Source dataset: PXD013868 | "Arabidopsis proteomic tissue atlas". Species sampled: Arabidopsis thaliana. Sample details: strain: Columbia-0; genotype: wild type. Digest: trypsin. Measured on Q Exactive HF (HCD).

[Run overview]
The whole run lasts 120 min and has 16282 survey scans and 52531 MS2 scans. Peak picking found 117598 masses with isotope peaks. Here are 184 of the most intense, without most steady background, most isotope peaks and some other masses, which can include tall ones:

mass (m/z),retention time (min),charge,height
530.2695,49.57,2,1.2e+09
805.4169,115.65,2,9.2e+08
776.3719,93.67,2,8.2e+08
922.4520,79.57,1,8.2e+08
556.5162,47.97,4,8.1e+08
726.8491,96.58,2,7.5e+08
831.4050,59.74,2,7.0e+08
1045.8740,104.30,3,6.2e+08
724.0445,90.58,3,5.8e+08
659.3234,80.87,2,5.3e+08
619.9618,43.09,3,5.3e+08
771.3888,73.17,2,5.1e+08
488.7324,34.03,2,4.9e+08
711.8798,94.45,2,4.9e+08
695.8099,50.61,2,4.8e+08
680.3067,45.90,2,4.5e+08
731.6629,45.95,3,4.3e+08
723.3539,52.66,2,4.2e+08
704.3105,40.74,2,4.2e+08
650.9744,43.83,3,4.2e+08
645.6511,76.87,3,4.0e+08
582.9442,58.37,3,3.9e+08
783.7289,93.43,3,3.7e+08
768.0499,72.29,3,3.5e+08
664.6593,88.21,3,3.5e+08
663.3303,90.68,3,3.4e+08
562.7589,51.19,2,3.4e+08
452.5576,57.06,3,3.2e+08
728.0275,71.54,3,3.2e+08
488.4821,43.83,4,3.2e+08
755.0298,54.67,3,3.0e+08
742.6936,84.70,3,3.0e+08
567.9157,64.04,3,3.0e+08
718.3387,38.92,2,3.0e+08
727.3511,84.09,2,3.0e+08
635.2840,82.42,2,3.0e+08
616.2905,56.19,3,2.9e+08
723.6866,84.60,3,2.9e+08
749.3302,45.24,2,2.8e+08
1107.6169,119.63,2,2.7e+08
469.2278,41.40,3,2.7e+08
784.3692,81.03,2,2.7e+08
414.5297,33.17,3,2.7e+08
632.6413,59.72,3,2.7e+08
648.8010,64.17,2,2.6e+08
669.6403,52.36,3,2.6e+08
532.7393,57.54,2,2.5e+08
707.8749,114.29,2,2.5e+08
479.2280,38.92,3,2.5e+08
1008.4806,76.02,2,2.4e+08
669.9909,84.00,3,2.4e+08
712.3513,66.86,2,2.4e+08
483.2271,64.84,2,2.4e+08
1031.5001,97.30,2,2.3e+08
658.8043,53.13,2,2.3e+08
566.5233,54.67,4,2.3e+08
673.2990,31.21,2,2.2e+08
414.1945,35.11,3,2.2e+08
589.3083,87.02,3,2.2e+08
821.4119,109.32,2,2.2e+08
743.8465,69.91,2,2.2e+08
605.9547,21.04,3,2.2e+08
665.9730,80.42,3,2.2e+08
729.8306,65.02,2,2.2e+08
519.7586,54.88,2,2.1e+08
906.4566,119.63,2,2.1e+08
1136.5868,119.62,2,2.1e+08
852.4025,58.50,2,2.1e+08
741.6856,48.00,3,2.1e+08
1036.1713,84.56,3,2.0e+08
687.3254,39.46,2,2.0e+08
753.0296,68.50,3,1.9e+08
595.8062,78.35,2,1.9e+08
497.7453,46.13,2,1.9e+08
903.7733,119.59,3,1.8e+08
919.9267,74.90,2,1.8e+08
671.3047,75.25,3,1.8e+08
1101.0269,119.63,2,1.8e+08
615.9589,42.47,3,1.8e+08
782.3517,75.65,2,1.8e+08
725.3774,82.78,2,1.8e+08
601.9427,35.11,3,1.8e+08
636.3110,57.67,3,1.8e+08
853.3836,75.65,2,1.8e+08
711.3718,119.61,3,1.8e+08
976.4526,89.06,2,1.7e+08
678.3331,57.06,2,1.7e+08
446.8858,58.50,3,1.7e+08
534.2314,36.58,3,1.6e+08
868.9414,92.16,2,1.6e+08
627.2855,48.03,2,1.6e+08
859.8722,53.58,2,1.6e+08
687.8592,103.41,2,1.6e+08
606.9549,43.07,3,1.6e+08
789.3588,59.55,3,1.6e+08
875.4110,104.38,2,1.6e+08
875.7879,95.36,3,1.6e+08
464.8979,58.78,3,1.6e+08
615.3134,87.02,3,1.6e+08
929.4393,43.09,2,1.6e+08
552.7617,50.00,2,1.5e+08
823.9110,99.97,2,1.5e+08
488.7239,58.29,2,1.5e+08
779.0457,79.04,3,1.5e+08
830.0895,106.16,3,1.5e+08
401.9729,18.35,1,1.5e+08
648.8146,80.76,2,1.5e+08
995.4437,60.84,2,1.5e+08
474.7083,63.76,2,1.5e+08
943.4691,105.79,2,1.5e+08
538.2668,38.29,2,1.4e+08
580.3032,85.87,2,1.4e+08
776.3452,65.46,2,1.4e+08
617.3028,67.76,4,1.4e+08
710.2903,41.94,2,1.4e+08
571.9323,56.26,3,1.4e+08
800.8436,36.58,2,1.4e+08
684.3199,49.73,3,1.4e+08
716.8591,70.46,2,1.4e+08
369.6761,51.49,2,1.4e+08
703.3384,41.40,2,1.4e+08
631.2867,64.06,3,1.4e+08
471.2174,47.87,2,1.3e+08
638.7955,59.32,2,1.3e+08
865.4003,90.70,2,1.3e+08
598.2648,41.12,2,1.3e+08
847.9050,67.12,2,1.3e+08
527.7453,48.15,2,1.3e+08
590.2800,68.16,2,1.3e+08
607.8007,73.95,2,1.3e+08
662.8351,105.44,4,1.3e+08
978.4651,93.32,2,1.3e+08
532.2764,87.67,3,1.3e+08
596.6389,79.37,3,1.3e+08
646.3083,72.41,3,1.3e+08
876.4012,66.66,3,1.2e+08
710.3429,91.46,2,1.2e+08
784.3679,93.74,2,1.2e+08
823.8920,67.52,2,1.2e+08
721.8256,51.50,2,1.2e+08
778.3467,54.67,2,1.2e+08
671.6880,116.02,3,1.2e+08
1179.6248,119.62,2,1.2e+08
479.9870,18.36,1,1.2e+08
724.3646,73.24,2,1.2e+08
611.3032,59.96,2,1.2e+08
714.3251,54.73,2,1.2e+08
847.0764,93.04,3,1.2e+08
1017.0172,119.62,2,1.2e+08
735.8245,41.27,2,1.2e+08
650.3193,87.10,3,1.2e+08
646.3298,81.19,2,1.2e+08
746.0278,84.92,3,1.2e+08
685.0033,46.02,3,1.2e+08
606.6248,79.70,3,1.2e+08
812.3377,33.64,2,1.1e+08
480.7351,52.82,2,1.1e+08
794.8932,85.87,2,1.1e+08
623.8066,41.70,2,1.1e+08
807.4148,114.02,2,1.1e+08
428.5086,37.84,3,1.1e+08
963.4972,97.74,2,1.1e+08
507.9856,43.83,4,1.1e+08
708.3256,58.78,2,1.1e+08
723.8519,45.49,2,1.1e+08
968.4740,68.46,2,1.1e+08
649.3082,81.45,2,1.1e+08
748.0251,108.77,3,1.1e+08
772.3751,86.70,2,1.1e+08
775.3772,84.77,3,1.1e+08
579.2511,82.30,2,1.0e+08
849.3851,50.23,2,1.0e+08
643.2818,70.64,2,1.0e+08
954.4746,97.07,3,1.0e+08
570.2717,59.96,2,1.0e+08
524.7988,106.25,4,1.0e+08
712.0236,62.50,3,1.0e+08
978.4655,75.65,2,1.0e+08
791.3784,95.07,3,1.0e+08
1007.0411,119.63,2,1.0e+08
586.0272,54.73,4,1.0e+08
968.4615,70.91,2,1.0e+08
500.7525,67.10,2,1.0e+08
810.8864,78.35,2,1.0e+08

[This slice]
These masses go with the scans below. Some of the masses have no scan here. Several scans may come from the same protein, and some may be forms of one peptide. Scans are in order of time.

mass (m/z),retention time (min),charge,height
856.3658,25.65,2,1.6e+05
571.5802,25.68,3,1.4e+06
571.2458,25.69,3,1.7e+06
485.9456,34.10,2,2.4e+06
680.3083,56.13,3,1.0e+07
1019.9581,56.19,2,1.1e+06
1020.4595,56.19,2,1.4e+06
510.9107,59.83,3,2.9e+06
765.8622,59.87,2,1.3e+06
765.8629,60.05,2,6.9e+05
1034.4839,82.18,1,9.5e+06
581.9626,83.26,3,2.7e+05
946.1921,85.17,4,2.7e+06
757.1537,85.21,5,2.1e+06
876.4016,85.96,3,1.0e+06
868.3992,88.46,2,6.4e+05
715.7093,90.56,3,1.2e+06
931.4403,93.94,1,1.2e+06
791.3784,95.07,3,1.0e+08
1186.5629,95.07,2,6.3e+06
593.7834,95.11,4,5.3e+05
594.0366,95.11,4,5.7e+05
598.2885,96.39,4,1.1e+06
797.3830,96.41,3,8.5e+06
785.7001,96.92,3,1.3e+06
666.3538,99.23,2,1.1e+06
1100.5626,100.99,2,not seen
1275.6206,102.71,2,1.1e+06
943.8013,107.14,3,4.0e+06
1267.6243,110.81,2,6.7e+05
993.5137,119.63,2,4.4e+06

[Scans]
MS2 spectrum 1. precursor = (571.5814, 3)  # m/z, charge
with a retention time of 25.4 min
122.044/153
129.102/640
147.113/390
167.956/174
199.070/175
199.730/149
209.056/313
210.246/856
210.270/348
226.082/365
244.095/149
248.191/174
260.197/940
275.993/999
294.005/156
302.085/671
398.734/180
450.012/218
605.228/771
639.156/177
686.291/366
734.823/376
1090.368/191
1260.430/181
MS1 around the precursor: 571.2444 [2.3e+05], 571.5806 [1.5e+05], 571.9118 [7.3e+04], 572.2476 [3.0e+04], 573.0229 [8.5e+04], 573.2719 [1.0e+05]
Labelled peaks:
260.197  y2
129.102  y1-H2O
147.113  y1
734.823  y12++
686.291  y11++
226.082  b2-H2O
244.095  b2
First choice: ENPPESC[+57.0215]QEHEDIK at M+1
Confidence: probable
Source protein: RING/U-box superfamily protein (At3g48070, F4JCT1)

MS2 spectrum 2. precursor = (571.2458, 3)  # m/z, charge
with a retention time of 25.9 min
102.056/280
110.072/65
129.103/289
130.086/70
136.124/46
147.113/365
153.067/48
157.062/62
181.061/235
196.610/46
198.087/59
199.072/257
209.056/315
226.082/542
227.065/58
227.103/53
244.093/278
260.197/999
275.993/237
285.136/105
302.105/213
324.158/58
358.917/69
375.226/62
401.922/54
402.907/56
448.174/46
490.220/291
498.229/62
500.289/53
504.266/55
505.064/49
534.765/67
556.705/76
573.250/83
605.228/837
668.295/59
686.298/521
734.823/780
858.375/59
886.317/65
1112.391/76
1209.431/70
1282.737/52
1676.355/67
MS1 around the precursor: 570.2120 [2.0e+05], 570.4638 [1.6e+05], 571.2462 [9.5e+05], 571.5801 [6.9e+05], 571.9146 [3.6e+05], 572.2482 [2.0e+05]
Labelled peaks:
260.197  y2
734.823  y12++
226.082  b2-H2O
686.298  y11++
147.113  y1
490.220  y12+++
129.103  y1-H2O
102.056  a1
244.093  b2
573.250  y9++
130.086  y1-NH3
110.072  H immonium
375.226  y3
227.065  b2-NH3
324.158  int PPE
504.266  y4
227.103  int PE
First choice: ENPPESC[+57.0215]QEHEDIK
Confidence: secure
Source protein: RING/U-box superfamily protein (At3g48070, F4JCT1)

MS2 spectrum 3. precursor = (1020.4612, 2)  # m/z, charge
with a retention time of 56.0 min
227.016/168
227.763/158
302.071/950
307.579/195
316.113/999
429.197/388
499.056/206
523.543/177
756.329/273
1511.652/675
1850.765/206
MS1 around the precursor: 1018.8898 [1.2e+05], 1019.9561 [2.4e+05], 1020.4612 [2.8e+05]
Labelled peaks:
316.113  b3
1511.652  y13
429.197  b4
756.329  y13++
First choice: DAELVPC[+57.0215]HLSSENDAEPR at M+1
Confidence: uncertain
Source protein: Kinesin-like protein KIN-6 (KIN6, F4HR11), if the peptide is right

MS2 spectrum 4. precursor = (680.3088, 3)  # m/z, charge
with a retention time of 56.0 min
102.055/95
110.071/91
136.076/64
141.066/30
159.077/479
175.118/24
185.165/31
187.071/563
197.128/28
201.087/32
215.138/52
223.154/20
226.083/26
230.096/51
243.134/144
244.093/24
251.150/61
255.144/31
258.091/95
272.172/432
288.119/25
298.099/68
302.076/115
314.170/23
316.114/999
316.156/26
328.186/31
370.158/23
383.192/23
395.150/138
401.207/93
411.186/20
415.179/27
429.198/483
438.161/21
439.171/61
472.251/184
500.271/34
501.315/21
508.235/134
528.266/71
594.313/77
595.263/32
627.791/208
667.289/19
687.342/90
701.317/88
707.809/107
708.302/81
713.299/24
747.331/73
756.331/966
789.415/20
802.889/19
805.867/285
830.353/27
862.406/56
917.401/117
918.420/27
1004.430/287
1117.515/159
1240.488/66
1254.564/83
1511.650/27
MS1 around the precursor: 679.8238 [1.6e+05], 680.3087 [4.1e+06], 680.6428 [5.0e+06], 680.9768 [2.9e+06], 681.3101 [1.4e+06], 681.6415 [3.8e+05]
Labelled peaks:
316.114  b3
756.331  y13++
187.071  b2
429.198  b4
159.077  a2
272.172  y2
1004.430  y9
805.867  y14++
627.791  y11++
472.251  y4
1117.515  y10
243.134  int EL
395.150  int PC[+57.0215]H
508.235  int PC[+57.0215]HL
917.401  y8
707.809  y12++
258.091  int PC[+57.0215]
102.055  E immonium
110.071  H immonium
701.317  y6
1254.564  y11
747.331  y13-H2O++
528.266  b5
298.099  b3-H2O
251.150  int HL
862.406  y15++
215.138  int EL-CO
230.096  int PC[+57.0215]-CO
500.271  a5
201.087  int AE
595.263  int PC[+57.0215]HLS
255.144  y2-NH3
197.128  int VP
1511.650  y13
830.353  y7
918.420  y16-NH3++
226.083  int EN-H2O
288.119  a3
175.118  y1
244.093  int EN
314.170  int AEL
223.154  int HL-CO
411.186  b4-H2O
First choice: DAELVPC[+57.0215]HLSSENDAEPR
Confidence: secure
Source protein: Kinesin-like protein KIN-6 (KIN6, F4HR11)

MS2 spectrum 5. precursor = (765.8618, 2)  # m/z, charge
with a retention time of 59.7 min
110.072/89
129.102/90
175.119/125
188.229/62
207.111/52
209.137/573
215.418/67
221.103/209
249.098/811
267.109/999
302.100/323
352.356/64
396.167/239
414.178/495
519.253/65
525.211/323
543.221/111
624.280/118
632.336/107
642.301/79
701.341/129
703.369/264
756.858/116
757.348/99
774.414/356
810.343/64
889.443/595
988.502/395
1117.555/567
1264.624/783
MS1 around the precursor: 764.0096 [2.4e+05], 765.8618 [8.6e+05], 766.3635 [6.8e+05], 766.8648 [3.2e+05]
Labelled peaks:
267.109  b2
249.098  b2-H2O
1264.624  y11
889.443  y8
1117.555  y10
414.178  b3
988.502  y9
774.414  y7
525.211  b4-H2O
703.369  y6
396.167  b3-H2O
701.341  y12++
175.119  y1
624.280  b5-H2O
756.858  precursor-H2O++
543.221  b4
632.336  y5
757.348  precursor-NH3++
110.072  H immonium
642.301  b5
519.253  y4
810.343  b7-H2O
First choice: EHFEVDAALTNER
Confidence: secure
Source protein: Kinesin-like protein KIN-6 (KIN6, F4HR11)

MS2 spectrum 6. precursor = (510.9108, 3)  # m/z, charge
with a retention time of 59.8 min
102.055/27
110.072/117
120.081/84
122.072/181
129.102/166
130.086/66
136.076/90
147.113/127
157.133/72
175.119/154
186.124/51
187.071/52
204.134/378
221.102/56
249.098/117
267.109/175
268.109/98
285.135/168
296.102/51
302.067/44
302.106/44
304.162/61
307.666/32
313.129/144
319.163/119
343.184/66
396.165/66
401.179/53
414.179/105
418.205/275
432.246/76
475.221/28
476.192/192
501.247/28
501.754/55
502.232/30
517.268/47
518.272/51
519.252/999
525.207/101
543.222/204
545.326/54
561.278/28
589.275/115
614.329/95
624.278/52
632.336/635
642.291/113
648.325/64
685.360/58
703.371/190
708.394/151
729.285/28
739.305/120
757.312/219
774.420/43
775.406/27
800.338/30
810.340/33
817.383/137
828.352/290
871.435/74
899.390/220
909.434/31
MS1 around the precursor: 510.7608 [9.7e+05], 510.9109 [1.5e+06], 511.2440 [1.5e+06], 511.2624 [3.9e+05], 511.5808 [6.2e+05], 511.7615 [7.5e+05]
The same neutral mass as scan 5, in a different charge state and at about the same time. Recurring here: that scan's b2, b3, b4, b5, y1, y4, y5 and y6.
Labelled peaks:
519.252  y4
632.336  y5
828.352  b7
418.205  y3
899.390  b8
757.312  b6
543.222  b4
703.371  y6
267.109  b2
285.135  int HF
175.119  y1
739.305  b6-H2O
249.098  b2-H2O
110.072  H immonium
642.291  b5
414.179  b3
525.207  b4-H2O
614.329  y5-H2O
120.081  F immonium
871.435  y8-H2O
343.184  y6-H2O++
396.165  b3-H2O
304.162  y2
685.360  y6-H2O
401.179  y3-NH3
187.071  int DA
624.278  b5-H2O
810.340  b7-H2O
307.666  y5-H2O++
502.232  y4-NH3
501.247  y4-H2O
102.055  a1
First choice: EHFEVDAALTNER
Confidence: secure
Source protein: Kinesin-like protein KIN-6 (KIN6, F4HR11)

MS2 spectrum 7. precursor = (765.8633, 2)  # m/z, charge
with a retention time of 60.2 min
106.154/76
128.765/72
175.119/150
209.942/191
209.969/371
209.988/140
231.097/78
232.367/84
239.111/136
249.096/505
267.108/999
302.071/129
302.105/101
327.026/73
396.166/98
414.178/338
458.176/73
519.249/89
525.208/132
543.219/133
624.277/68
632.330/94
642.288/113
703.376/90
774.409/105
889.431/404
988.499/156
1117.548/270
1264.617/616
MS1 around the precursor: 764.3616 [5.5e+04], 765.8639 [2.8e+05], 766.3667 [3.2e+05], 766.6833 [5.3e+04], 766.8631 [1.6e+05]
The same neutral mass as scan 6, in a different charge state and at about the same time. Recurring here: that scan's b2, b3, b4, b5, y1, y4, y5 and y6.
Labelled peaks:
267.108  b2
1264.617  y11
249.096  b2-H2O
889.431  y8
414.178  b3
1117.548  y10
988.499  y9
175.119  y1
239.111  a2
543.219  b4
525.208  b4-H2O
642.288  b5
774.409  y7
396.166  b3-H2O
632.330  y5
703.376  y6
519.249  y4
624.277  b5-H2O
First choice: EHFEVDAALTNER
Confidence: secure
Source protein: Kinesin-like protein KIN-6 (KIN6, F4HR11)

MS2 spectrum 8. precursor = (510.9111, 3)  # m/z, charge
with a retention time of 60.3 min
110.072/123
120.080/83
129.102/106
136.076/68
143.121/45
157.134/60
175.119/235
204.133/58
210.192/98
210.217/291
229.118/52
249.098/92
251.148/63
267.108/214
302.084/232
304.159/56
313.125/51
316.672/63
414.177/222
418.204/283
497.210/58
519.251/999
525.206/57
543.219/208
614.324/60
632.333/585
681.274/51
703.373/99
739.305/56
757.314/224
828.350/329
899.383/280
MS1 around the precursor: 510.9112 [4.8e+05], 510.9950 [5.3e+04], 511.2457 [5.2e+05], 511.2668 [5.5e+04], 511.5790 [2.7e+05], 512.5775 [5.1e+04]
Same neutral mass as scan 7, in a different charge state and at about the same time. Shared peaks include that scan's b2, b3, b4, y1, y4, y5 and y6.
Labelled peaks:
519.251  y4
632.333  y5
828.350  b7
418.204  y3
899.383  b8
175.119  y1
757.314  b6
414.177  b3
267.108  b2
543.219  b4
110.072  H immonium
703.373  y6
249.098  b2-H2O
120.080  F immonium
316.672  y5++
614.324  y5-H2O
525.206  b4-H2O
739.305  b6-H2O
304.159  y2
229.118  int EV
First choice: EHFEVDAALTNER
Confidence: secure
Source protein: Kinesin-like protein KIN-6 (KIN6, F4HR11)

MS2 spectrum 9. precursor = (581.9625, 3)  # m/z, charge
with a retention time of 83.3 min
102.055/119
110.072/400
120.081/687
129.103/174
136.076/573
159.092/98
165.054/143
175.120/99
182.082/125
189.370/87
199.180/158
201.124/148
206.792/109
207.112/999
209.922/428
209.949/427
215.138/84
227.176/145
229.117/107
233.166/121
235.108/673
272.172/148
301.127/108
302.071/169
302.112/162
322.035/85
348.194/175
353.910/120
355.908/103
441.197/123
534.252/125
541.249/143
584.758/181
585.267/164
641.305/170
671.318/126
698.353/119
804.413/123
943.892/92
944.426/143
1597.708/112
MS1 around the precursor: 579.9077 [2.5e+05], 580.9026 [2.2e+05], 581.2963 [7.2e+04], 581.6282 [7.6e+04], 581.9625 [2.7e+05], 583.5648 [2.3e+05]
Labelled peaks:
207.112  a2
120.081  F immonium
235.108  b2
110.072  H immonium
584.758  y9++
348.194  b3
641.305  y10++
199.180  int IL-CO
272.172  y2
201.124  int LS
227.176  int IL
541.249  y8++
944.426  y7
671.318  y5
534.252  y4
175.120  y1
First choice: SFILLSHC[+57.0215]LHMMPR at M+2
Confidence: secure
Source protein: Lysine--tRNA ligase, cytoplasmic (At3g11710, Q9ZPI1)

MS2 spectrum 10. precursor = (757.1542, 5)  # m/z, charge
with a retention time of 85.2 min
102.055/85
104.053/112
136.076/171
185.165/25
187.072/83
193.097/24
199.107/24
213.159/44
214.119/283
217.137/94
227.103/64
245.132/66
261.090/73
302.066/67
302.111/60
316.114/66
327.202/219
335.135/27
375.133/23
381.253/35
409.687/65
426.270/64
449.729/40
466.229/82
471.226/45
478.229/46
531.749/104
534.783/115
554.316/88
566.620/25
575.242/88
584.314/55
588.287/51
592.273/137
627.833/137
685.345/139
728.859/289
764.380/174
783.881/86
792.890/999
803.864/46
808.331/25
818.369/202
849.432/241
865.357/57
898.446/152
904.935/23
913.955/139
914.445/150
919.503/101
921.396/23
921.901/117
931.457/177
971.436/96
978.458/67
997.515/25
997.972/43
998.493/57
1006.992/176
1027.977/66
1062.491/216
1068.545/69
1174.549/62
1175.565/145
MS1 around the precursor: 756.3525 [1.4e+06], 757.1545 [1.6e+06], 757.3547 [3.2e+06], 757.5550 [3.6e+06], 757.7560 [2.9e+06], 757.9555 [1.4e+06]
Labelled peaks:
792.890  y16++
728.859  y14++
849.432  y17++
327.202  int VAVG
1062.491  b9
818.369  b7
931.457  b8
1006.992  y20++
764.380  y15++
136.076  Y immonium
898.446  y8
1175.565  b10
913.955  y18++
685.345  y13++
627.833  y12++
592.273  b5
534.783  y10++
104.053  M immonium
531.749  b9++
217.137  int IM-CO
554.316  y4
575.242  b5-NH3
783.881  y16-H2O++
102.055  E immonium
187.072  int GE
466.229  b8++
261.090  int ME
1068.545  y10
245.132  int IM
316.114  int GEE
409.687  b7++
227.103  b2-NH3
584.314  y11++
588.287  b10++
478.229  b4
803.864  b14++
471.226  int PEIM
997.972  y20-H2O++
449.729  y8++
335.135  int NGY
997.515  y9
566.620  y17+++
904.935  y18-H2O++
375.133  int MEN
First choice: DKYANPEIMIMENGYGEELGASDSVAVGTADHNRK
Confidence: secure
Source protein: Beta-glucosidase 23 (BGLU23, Q9SR37)

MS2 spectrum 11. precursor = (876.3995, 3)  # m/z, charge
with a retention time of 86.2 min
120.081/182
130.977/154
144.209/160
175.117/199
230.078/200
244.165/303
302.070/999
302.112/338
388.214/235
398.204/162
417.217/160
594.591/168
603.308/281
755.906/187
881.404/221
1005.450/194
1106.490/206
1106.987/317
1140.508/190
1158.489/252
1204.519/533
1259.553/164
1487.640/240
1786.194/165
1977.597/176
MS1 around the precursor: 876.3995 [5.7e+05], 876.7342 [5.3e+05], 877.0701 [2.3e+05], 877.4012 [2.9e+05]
Labelled peaks:
1106.987  y22++ iso1
603.308  y6
1158.489  y11
1487.640  y14
881.404  y8
1106.490  y22++
1005.450  y20++
1140.508  b13
1259.553  y12
398.204  b5-H2O
First choice: ASSGLSDGSAAHVDLTGGYYDAGDNVK
Confidence: probable
Source protein: Endoglucanase 9 (CEL3, Q9C9H5)

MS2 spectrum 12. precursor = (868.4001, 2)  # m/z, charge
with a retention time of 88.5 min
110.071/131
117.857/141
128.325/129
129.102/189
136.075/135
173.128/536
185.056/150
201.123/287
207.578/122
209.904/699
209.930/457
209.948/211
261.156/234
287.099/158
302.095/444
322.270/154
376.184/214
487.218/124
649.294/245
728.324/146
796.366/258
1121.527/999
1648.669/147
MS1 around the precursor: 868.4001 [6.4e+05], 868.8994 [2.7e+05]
Labelled peaks:
1121.527  y9
173.128  a2
201.123  b2
796.366  y6
649.294  y5
261.156  y2
376.184  y3
129.102  y1-H2O
287.099  int GGGD
487.218  b6
First choice: SLGGGDQPDIFSWDNK
Confidence: probable
Source protein: Endoglucanase 9 (CEL3, Q9C9H5) (or a close relative)

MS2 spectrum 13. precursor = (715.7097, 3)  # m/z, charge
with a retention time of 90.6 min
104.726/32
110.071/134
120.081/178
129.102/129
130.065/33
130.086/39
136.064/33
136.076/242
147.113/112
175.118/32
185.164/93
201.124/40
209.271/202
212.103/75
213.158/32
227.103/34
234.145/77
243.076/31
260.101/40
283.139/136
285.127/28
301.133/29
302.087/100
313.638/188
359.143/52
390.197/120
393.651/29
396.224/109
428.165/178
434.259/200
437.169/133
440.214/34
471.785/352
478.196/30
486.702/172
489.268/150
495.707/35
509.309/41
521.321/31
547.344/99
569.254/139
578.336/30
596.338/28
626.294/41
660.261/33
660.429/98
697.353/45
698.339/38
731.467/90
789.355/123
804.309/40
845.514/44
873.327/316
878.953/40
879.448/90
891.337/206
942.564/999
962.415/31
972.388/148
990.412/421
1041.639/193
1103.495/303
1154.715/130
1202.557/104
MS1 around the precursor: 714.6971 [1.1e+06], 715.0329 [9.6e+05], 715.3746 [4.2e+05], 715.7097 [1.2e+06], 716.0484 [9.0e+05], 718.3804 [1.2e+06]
Labelled peaks:
942.564  y9
990.412  b9
471.785  y9++
873.327  b8-H2O
1103.495  b10
891.337  b8
434.259  y4
1041.639  y10
120.081  F immonium
486.702  b9-H2O++
972.388  b9-H2O
283.139  int PNA
110.071  H immonium
437.169  b8-H2O++
1154.715  y11
129.102  y1-H2O
147.113  y1
396.224  int PNAL
1202.557  b11
547.344  y5
660.429  y6
185.164  int VI-CO
731.467  y7
234.145  y2
212.103  int PN
359.143  b6++
845.514  y8
509.309  int PNALI
201.124  int IS
804.309  b7
130.086  y1-NH3
698.339  b13-H2O++
495.707  b9++
660.261  b5
213.158  int VI
962.415  a9
521.321  y10++
393.651  b7-H2O++
596.338  int PNALIS
First choice: HTFNC[+57.0215]GSSVIVPNALISLSK at M+1
Confidence: secure
Source protein: Endoglucanase 9 (CEL3, Q9C9H5)

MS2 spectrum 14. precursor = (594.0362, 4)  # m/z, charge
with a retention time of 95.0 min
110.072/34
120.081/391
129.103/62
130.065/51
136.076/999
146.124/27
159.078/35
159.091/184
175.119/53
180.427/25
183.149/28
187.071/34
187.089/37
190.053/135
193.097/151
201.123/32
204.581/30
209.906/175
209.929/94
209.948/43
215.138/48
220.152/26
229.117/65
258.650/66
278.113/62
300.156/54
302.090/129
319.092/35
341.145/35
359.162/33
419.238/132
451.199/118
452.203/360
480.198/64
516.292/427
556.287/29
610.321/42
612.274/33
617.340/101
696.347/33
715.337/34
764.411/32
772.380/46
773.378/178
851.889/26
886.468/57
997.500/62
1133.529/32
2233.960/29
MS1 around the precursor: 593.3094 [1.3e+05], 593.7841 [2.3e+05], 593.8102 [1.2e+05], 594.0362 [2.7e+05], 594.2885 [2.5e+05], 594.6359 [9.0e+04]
Labelled peaks:
136.076  Y immonium
516.292  y4
120.081  F immonium
419.238  y3
617.340  y5
258.650  y4++
229.117  int ID
278.113  b2
175.119  y1
764.411  y6
201.123  int ID-CO
First choice: YNANGYDKDPIEIDFTPPFR at M+1
Confidence: probable
Source protein: Lysine--tRNA ligase, cytoplasmic (At3g11710, Q9ZPI1)

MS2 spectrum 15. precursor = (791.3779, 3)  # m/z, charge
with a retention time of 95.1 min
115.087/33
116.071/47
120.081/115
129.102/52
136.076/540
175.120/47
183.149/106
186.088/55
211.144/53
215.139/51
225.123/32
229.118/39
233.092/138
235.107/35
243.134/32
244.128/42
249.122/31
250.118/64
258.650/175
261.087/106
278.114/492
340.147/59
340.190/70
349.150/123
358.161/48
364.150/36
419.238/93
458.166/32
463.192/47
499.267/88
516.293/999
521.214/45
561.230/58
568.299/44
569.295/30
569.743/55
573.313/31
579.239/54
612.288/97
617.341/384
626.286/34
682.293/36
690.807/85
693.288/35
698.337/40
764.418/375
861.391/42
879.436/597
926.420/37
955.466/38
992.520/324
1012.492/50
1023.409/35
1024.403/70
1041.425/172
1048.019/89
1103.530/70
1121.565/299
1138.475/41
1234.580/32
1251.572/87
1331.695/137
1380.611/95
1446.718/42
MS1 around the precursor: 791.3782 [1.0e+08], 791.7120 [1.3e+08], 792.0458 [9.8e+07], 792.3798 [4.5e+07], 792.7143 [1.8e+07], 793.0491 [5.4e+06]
Labelled peaks:
516.293  y4
879.436  y7
136.076  Y immonium
278.114  b2
617.341  y5
764.418  y6
992.520  y8
1121.565  y9
258.650  y4++
1041.425  b9
1331.695  y11
349.150  b3
120.081  F immonium
261.087  b2-NH3
183.149  int PI-CO
1380.611  b12
419.238  y3
1048.019  y18++
499.267  y4-NH3
1251.572  b11
690.807  b12++
1024.403  b9-NH3
250.118  a2
340.147  int EID-H2O
561.230  b10-NH3++
186.088  int NA
569.743  b10++
211.144  int PI
215.139  int IE-CO
1012.492  y17++
358.161  int EID
463.192  b4
175.120  y1
521.214  b9++
568.299  int PIEID
244.128  int DK
1446.718  y12
1138.475  b10
229.118  int ID
955.466  y16++
682.293  b12-NH3++
364.150  int DFT
1023.409  b9-H2O
626.286  b11++
225.123  int IE-H2O
243.134  int IE
249.122  int FT
First choice: YNANGYDKDPIEIDFTPPFR
Confidence: secure
Source protein: Lysine--tRNA ligase, cytoplasmic (At3g11710, Q9ZPI1)

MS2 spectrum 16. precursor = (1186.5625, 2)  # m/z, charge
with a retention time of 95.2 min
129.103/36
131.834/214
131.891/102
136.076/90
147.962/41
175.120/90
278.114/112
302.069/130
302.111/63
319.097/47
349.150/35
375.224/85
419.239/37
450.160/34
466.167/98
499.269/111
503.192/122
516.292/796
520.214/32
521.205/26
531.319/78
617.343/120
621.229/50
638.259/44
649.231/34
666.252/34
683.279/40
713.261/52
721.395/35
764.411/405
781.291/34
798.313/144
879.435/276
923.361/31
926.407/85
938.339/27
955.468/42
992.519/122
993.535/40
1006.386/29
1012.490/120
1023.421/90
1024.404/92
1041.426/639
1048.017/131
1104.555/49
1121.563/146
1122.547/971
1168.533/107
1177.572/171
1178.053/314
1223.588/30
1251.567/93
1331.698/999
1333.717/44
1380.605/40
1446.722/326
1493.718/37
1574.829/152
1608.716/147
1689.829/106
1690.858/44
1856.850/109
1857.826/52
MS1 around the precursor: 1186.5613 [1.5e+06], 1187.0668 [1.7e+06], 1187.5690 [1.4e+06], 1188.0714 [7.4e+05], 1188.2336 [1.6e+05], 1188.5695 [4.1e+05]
Same neutral mass as scan 15, at another charge and at about the same time. The peaks in common include scan 15's y7, y8, y9, y11, y12, y16++, y17++ and y18++.
Labelled peaks:
1331.698  y11
516.292  y4
1041.426  b9
764.411  y6
1446.722  y12
1178.053  precursor-NH3++
879.435  y7
1177.572  precursor-H2O++
1574.829  y13
1608.716  b14
1121.563  y9
798.313  b7
1048.017  y18++
503.192  b5-NH3
992.519  y8
617.343  y5
1012.490  y17++
278.114  b2
499.269  y4-NH3
1856.850  b16
1689.829  y14
1251.567  b11
1024.404  b9-NH3
136.076  Y immonium
1023.421  b9-H2O
175.120  y1
926.407  b8
955.468  y16++
1380.605  b12
683.279  b6
419.239  y3
349.150  b3
666.252  b6-NH3
450.160  int NGYD
520.214  b5
First choice: YNANGYDKDPIEIDFTPPFR
Confidence: secure
Source protein: Lysine--tRNA ligase, cytoplasmic (At3g11710, Q9ZPI1)

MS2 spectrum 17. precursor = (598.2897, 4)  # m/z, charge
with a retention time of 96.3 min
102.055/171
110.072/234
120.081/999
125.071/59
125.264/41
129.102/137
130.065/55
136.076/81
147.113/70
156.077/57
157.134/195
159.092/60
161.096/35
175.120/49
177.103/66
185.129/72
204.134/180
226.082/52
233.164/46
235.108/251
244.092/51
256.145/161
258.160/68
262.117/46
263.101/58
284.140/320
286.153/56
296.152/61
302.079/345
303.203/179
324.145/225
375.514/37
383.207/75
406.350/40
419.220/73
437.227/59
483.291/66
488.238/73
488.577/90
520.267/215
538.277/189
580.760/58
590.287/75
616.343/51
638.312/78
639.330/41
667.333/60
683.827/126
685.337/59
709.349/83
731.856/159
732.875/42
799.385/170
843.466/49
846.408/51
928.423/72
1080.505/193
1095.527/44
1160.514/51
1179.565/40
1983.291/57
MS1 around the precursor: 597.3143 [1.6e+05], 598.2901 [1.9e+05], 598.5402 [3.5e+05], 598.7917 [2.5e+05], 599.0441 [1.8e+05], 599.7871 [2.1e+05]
Labelled peaks:
120.081  F immonium
284.140  int PW
235.108  int FS
110.072  H immonium
324.145  b2
520.267  b4-H2O
1080.505  y10
538.277  b4
204.134  y2
303.203  y3
102.055  E immonium
799.385  b6
256.145  int PW-CO
731.856  y13++
129.102  y1-H2O
488.577  y13+++ iso1
709.349  y7
136.076  Y immonium
638.312  y6
590.287  y11++
383.207  int PWV
419.220  b3-H2O
488.238  y13+++
928.423  b7
147.113  y1
258.160  int WV-CO
296.152  a2
159.092  W immonium
667.333  b5-H2O
437.227  b3
685.337  b5
286.153  int WV
226.082  int NE-H2O
846.408  y8
244.092  int NE
262.117  int FN
1179.565  y11
First choice: HWITFNEPWVFSHAGYDVGK
Confidence: secure
Source protein: Beta-glucosidase 23 (BGLU23, Q9SR37)

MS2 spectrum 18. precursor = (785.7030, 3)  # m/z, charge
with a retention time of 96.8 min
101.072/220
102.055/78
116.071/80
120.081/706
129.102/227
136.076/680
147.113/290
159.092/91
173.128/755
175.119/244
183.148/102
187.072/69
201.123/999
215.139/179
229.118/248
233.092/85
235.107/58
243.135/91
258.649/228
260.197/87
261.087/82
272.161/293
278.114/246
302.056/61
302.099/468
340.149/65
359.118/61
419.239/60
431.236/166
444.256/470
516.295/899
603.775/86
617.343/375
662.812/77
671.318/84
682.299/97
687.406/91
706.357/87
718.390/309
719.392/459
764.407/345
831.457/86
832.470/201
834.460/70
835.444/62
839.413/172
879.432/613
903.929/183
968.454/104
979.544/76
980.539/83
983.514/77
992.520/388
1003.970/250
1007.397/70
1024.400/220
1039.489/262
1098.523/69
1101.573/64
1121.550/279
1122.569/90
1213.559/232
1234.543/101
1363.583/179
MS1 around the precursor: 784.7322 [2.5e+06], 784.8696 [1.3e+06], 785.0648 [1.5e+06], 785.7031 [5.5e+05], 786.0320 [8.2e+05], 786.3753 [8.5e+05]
Relative to scan 16, this peptide measures about 17.02 Da lighter. Recurring here: that scan's y1, y3, y4, y5, y6, y7, y8 and y9. Moved by the same mass, divided by the ion's charge: scan 16's b9 to 1024.400, b11 to 1234.543, b12 to 1363.583, y17++ to 1003.970, y18++ to 1039.489.
Labelled peaks:
201.123  int ID-CO
516.295  y4
120.081  F immonium
136.076  Y immonium
879.432  y7
992.520  y8
617.343  y5
764.407  y6
1121.550  y9
1039.489  y18++
1003.970  y17++
229.118  int ID
278.114  b2
175.119  y1
258.649  y4++
1024.400  b9
215.139  int IE-CO
1363.583  b12
1234.543  b11
682.299  b12++
243.135  int IE
261.087  b2-NH3
102.055  E immonium
419.239  y3
First choice: YNAN[-17.0265]GYDKDPIEIDFTPPFR
Confidence: favoured
Source protein: Lysine--tRNA ligase, cytoplasmic (At3g11710, Q9ZPI1), if the peptide is right

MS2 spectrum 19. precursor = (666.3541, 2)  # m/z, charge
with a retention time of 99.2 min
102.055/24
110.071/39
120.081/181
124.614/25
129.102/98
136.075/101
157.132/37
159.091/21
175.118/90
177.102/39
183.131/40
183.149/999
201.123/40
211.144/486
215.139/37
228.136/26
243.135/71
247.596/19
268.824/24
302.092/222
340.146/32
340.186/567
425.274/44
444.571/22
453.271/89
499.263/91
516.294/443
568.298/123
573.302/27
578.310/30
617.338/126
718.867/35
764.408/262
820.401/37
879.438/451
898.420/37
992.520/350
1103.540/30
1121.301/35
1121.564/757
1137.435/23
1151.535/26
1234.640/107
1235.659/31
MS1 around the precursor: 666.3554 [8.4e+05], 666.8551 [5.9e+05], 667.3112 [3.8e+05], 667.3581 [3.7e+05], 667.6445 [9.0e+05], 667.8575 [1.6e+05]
Relative to scan 16, this peptide measures about 1040.42 Da lighter. Recurring here: that scan's y1, y4, y5, y6, y7, y8 and y9. Shifted by that mass: that scan's b11 to 211.144 (b2 here), b12 to 340.186 (b3 here), b14 to 568.298 (b5 here).
Labelled peaks:
183.149  a2
1121.564  y9
340.186  b3
211.144  b2
879.438  y7
516.294  y4
992.520  y8
764.408  y6
120.081  F immonium
617.338  y5
568.298  b5
1234.640  y10
499.263  y4-NH3
175.118  y1
453.271  b4
243.135  int IE
425.274  a4
215.139  int IE-CO
1103.540  y9-H2O
102.055  E immonium
First choice: PIEIDFTPPFR
Confidence: secure
Source protein: Lysine--tRNA ligase, cytoplasmic (At3g11710, Q9ZPI1)

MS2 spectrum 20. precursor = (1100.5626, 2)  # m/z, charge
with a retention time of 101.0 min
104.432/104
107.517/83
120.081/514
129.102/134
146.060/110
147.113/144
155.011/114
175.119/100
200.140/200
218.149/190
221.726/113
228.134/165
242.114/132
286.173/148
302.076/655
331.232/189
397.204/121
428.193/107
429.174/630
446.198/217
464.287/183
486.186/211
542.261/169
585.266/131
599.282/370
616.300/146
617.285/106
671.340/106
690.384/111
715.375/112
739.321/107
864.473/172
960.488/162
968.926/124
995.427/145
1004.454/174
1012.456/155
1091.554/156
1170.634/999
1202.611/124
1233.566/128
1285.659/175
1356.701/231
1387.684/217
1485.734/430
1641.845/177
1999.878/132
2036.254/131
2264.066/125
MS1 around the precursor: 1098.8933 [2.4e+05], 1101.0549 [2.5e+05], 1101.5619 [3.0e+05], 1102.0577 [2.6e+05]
Labelled peaks:
1170.634  y11
429.174  b3-NH3
1485.734  y14
599.282  b5-NH3
1356.701  y13
446.198  b3
200.140  a2
218.149  y2
331.232  y3
1641.845  y16
1285.659  y12
542.261  b4-NH3
228.134  b2
960.488  y9
1091.554  precursor-H2O++
1012.456  b9-H2O
616.300  b5
147.113  y1
129.102  y1-H2O
397.204  int ADPL
715.375  b6
428.193  b3-H2O
First choice: QVW[+31.9898]LGVEADPLAQSDDLLAK
Confidence: probable
Source protein: Protein RETICULATA-RELATED 1, chloroplastic (AN1_LOCUS23219, A0A654G4D5)

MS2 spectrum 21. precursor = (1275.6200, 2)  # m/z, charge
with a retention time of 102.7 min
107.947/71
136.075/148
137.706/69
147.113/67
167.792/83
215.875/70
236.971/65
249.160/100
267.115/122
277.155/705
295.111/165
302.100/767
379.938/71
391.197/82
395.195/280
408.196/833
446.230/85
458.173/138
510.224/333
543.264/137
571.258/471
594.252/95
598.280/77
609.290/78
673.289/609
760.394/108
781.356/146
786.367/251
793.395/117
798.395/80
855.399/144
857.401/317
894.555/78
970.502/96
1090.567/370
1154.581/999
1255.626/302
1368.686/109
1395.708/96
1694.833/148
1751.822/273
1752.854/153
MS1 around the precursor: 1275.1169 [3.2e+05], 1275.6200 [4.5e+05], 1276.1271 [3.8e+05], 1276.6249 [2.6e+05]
Labelled peaks:
1154.581  y10
408.196  b3
277.155  b2
673.289  y5
571.258  b4
510.224  y4
857.401  y7
1255.626  y11
395.195  y3
1751.822  y17
786.367  y6
295.111  int YM
1694.833  y16
136.075  Y immonium
781.356  b6-NH3
855.399  b7
458.173  int YMY
543.264  a4
267.115  int YM-CO
1368.686  y12
249.160  a2
970.502  y8
391.197  int YLN
798.395  b6
609.290  y5-CH4SO
147.113  y1
First choice: IYMYLNGPGGDLTPSLAIYDTM[+15.9949]K at M+1
Confidence: secure
Source protein: ATP-dependent Clp protease proteolytic subunit-related protein 2, chloroplastic (CLPR2, Q9XJ36)

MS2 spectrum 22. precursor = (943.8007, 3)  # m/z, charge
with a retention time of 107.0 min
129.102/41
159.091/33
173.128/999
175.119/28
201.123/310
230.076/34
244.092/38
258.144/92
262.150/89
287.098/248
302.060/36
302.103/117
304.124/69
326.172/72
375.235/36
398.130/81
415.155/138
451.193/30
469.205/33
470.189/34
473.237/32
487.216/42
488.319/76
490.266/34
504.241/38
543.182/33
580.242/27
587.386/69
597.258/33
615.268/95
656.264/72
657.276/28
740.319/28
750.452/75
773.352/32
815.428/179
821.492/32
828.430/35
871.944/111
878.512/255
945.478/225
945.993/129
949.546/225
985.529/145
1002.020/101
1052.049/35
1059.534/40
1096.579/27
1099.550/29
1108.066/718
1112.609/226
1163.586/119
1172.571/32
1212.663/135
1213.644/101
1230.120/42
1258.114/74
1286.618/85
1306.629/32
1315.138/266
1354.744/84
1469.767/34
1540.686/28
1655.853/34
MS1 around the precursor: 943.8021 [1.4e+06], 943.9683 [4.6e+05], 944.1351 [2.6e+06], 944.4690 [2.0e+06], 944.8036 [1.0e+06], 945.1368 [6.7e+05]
Compared with scan 12, this peptide measures about 1093.59 Da heavier. Recurring here: that scan's b2 and b6. Moved by the same mass: that scan's y2 to 1354.744 (y12 here), y3 to 1469.767 (y13 here).
Labelled peaks:
173.128  a2
1108.066  y19++
201.123  b2
1315.138  y24++
878.512  y8
287.098  int GGGD
1112.609  y10
949.546  y9
945.478  y16++
1163.586  y20-NH3++
871.944  y15++
1002.020  y17++
615.268  b7
258.144  b3
262.150  y2
1286.618  y23++
1354.744  y12
488.319  y4
750.452  y6
1258.114  y22++
326.172  int PDI
587.386  y5
487.216  b6
1059.534  y18++
244.092  int DQ
375.235  y3
828.430  y14++
1655.853  y14
1469.767  y13
230.076  int DN
159.091  W immonium
469.205  b6-H2O
597.258  b7-H2O
1306.629  y24-NH3++
473.237  int PDIF
821.492  y7
1099.550  y19-NH3++
175.119  y1
First choice: SLGGGDQPDIFSWDNKYAGAYVLLSR
Confidence: secure
Source protein: Endoglucanase 9 (CEL3, Q9C9H5) (or a close relative)

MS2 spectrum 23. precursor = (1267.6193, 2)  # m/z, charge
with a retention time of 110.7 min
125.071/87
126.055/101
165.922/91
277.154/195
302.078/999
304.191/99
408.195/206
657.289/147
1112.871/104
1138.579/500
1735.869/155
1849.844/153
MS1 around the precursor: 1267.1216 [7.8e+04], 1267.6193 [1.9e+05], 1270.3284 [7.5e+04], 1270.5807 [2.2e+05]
Labelled peaks:
1138.579  y10
408.195  b3
277.154  b2
1735.869  y17
657.289  y5
First choice: IYMYLNGPGGDLTPSLAIYDTMK at M+1
Confidence: uncertain
Next best: IYMYLN[+0.9840]GPGGDLTPSLAIYDTMK (outside chance)
The extra dalton could be deamidation or an isotope peak.
Source protein: ATP-dependent Clp protease proteolytic subunit-related protein 2, chloroplastic (CLPR2, Q9XJ36), if the peptide is right

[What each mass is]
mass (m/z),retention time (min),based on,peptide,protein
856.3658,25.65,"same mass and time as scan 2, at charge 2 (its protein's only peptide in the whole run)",ENPPESC[+57.0215]QEHEDIK,RING/U-box superfamily protein (F4JCT1) (rests on one peptide)
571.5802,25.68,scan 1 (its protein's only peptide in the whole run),ENPPESC[+57.0215]QEHEDIK at M+1,RING/U-box superfamily protein (F4JCT1) (rests on one peptide)
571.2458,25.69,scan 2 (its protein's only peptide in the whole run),ENPPESC[+57.0215]QEHEDIK,RING/U-box superfamily protein (F4JCT1) (rests on one peptide)
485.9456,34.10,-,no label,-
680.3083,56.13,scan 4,DAELVPC[+57.0215]HLSSENDAEPR,KIN6
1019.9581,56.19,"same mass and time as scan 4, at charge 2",DAELVPC[+57.0215]HLSSENDAEPR,KIN6
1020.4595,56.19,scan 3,DAELVPC[+57.0215]HLSSENDAEPR at M+1 (uncertain),"KIN6, if the peptide is right"
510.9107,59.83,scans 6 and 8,EHFEVDAALTNER,KIN6
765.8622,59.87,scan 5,EHFEVDAALTNER,KIN6
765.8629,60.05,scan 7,EHFEVDAALTNER,KIN6
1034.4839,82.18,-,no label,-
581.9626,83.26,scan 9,SFILLSHC[+57.0215]LHMMPR at M+2,At3g11710
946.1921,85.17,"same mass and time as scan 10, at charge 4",DKYANPEIMIMENGYGEELGASDSVAVGTADHNRK,BGLU23
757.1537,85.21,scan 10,DKYANPEIMIMENGYGEELGASDSVAVGTADHNRK,BGLU23
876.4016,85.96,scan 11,ASSGLSDGSAAHVDLTGGYYDAGDNVK,CEL3
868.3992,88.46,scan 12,SLGGGDQPDIFSWDNK,CEL3 (or a close relative)
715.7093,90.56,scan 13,HTFNC[+57.0215]GSSVIVPNALISLSK at M+1,CEL3
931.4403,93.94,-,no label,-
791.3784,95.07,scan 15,YNANGYDKDPIEIDFTPPFR,At3g11710
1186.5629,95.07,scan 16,YNANGYDKDPIEIDFTPPFR,At3g11710
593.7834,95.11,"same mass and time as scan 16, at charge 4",YNANGYDKDPIEIDFTPPFR,At3g11710
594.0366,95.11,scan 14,YNANGYDKDPIEIDFTPPFR at M+1,At3g11710
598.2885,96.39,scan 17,HWITFNEPWVFSHAGYDVGK,BGLU23
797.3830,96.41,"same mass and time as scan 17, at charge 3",HWITFNEPWVFSHAGYDVGK,BGLU23
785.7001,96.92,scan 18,YNAN[-17.0265]GYDKDPIEIDFTPPFR (uncertain),"At3g11710, if the peptide is right"
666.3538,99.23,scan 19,PIEIDFTPPFR,At3g11710
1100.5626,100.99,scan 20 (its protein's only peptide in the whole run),QVW[+31.9898]LGVEADPLAQSDDLLAK,"Protein RETICULATA-RELATED 1, chloroplastic (A0A654G4D5) (rests on one peptide)"
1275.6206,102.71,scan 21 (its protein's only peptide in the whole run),IYMYLNGPGGDLTPSLAIYDTM[+15.9949]K at M+1,CLPR2 (rests on one peptide)
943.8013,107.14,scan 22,SLGGGDQPDIFSWDNKYAGAYVLLSR,CEL3 (or a close relative)
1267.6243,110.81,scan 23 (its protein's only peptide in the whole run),IYMYLNGPGGDLTPSLAIYDTMK at M+1 (only a guess),"CLPR2, if the peptide is right (rests on one peptide)"
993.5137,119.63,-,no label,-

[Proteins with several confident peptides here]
- Scans 4, 5, 6, 7 and 8: 2 peptides of Kinesin-like protein KIN-6 (KIN6, F4HR11). These scans cover residues 613-625 and 750-767 of its 971 residues. Scan 3 may belong here too.
- Scans 9, 14, 15, 16 and 19: 3 peptides of Lysine--tRNA ligase, cytoplasmic (At3g11710, Q9ZPI1). These scans cover residues 217-230 and 409-428 of its 626 residues. Scan 18 may belong here too.
- Scans 10 and 17: 2 peptides of Beta-glucosidase 23 (BGLU23, Q9SR37). These scans cover residues 197-216 and 407-441 of its 524 residues.
- Scans 11, 12, 13 and 22: 4 peptides of Endoglucanase 9 (CEL3, Q9C9H5). These scans cover residues 54-80, 258-283 and 354-373 of its 484 residues. 2 of the peptides could also come from a close relative.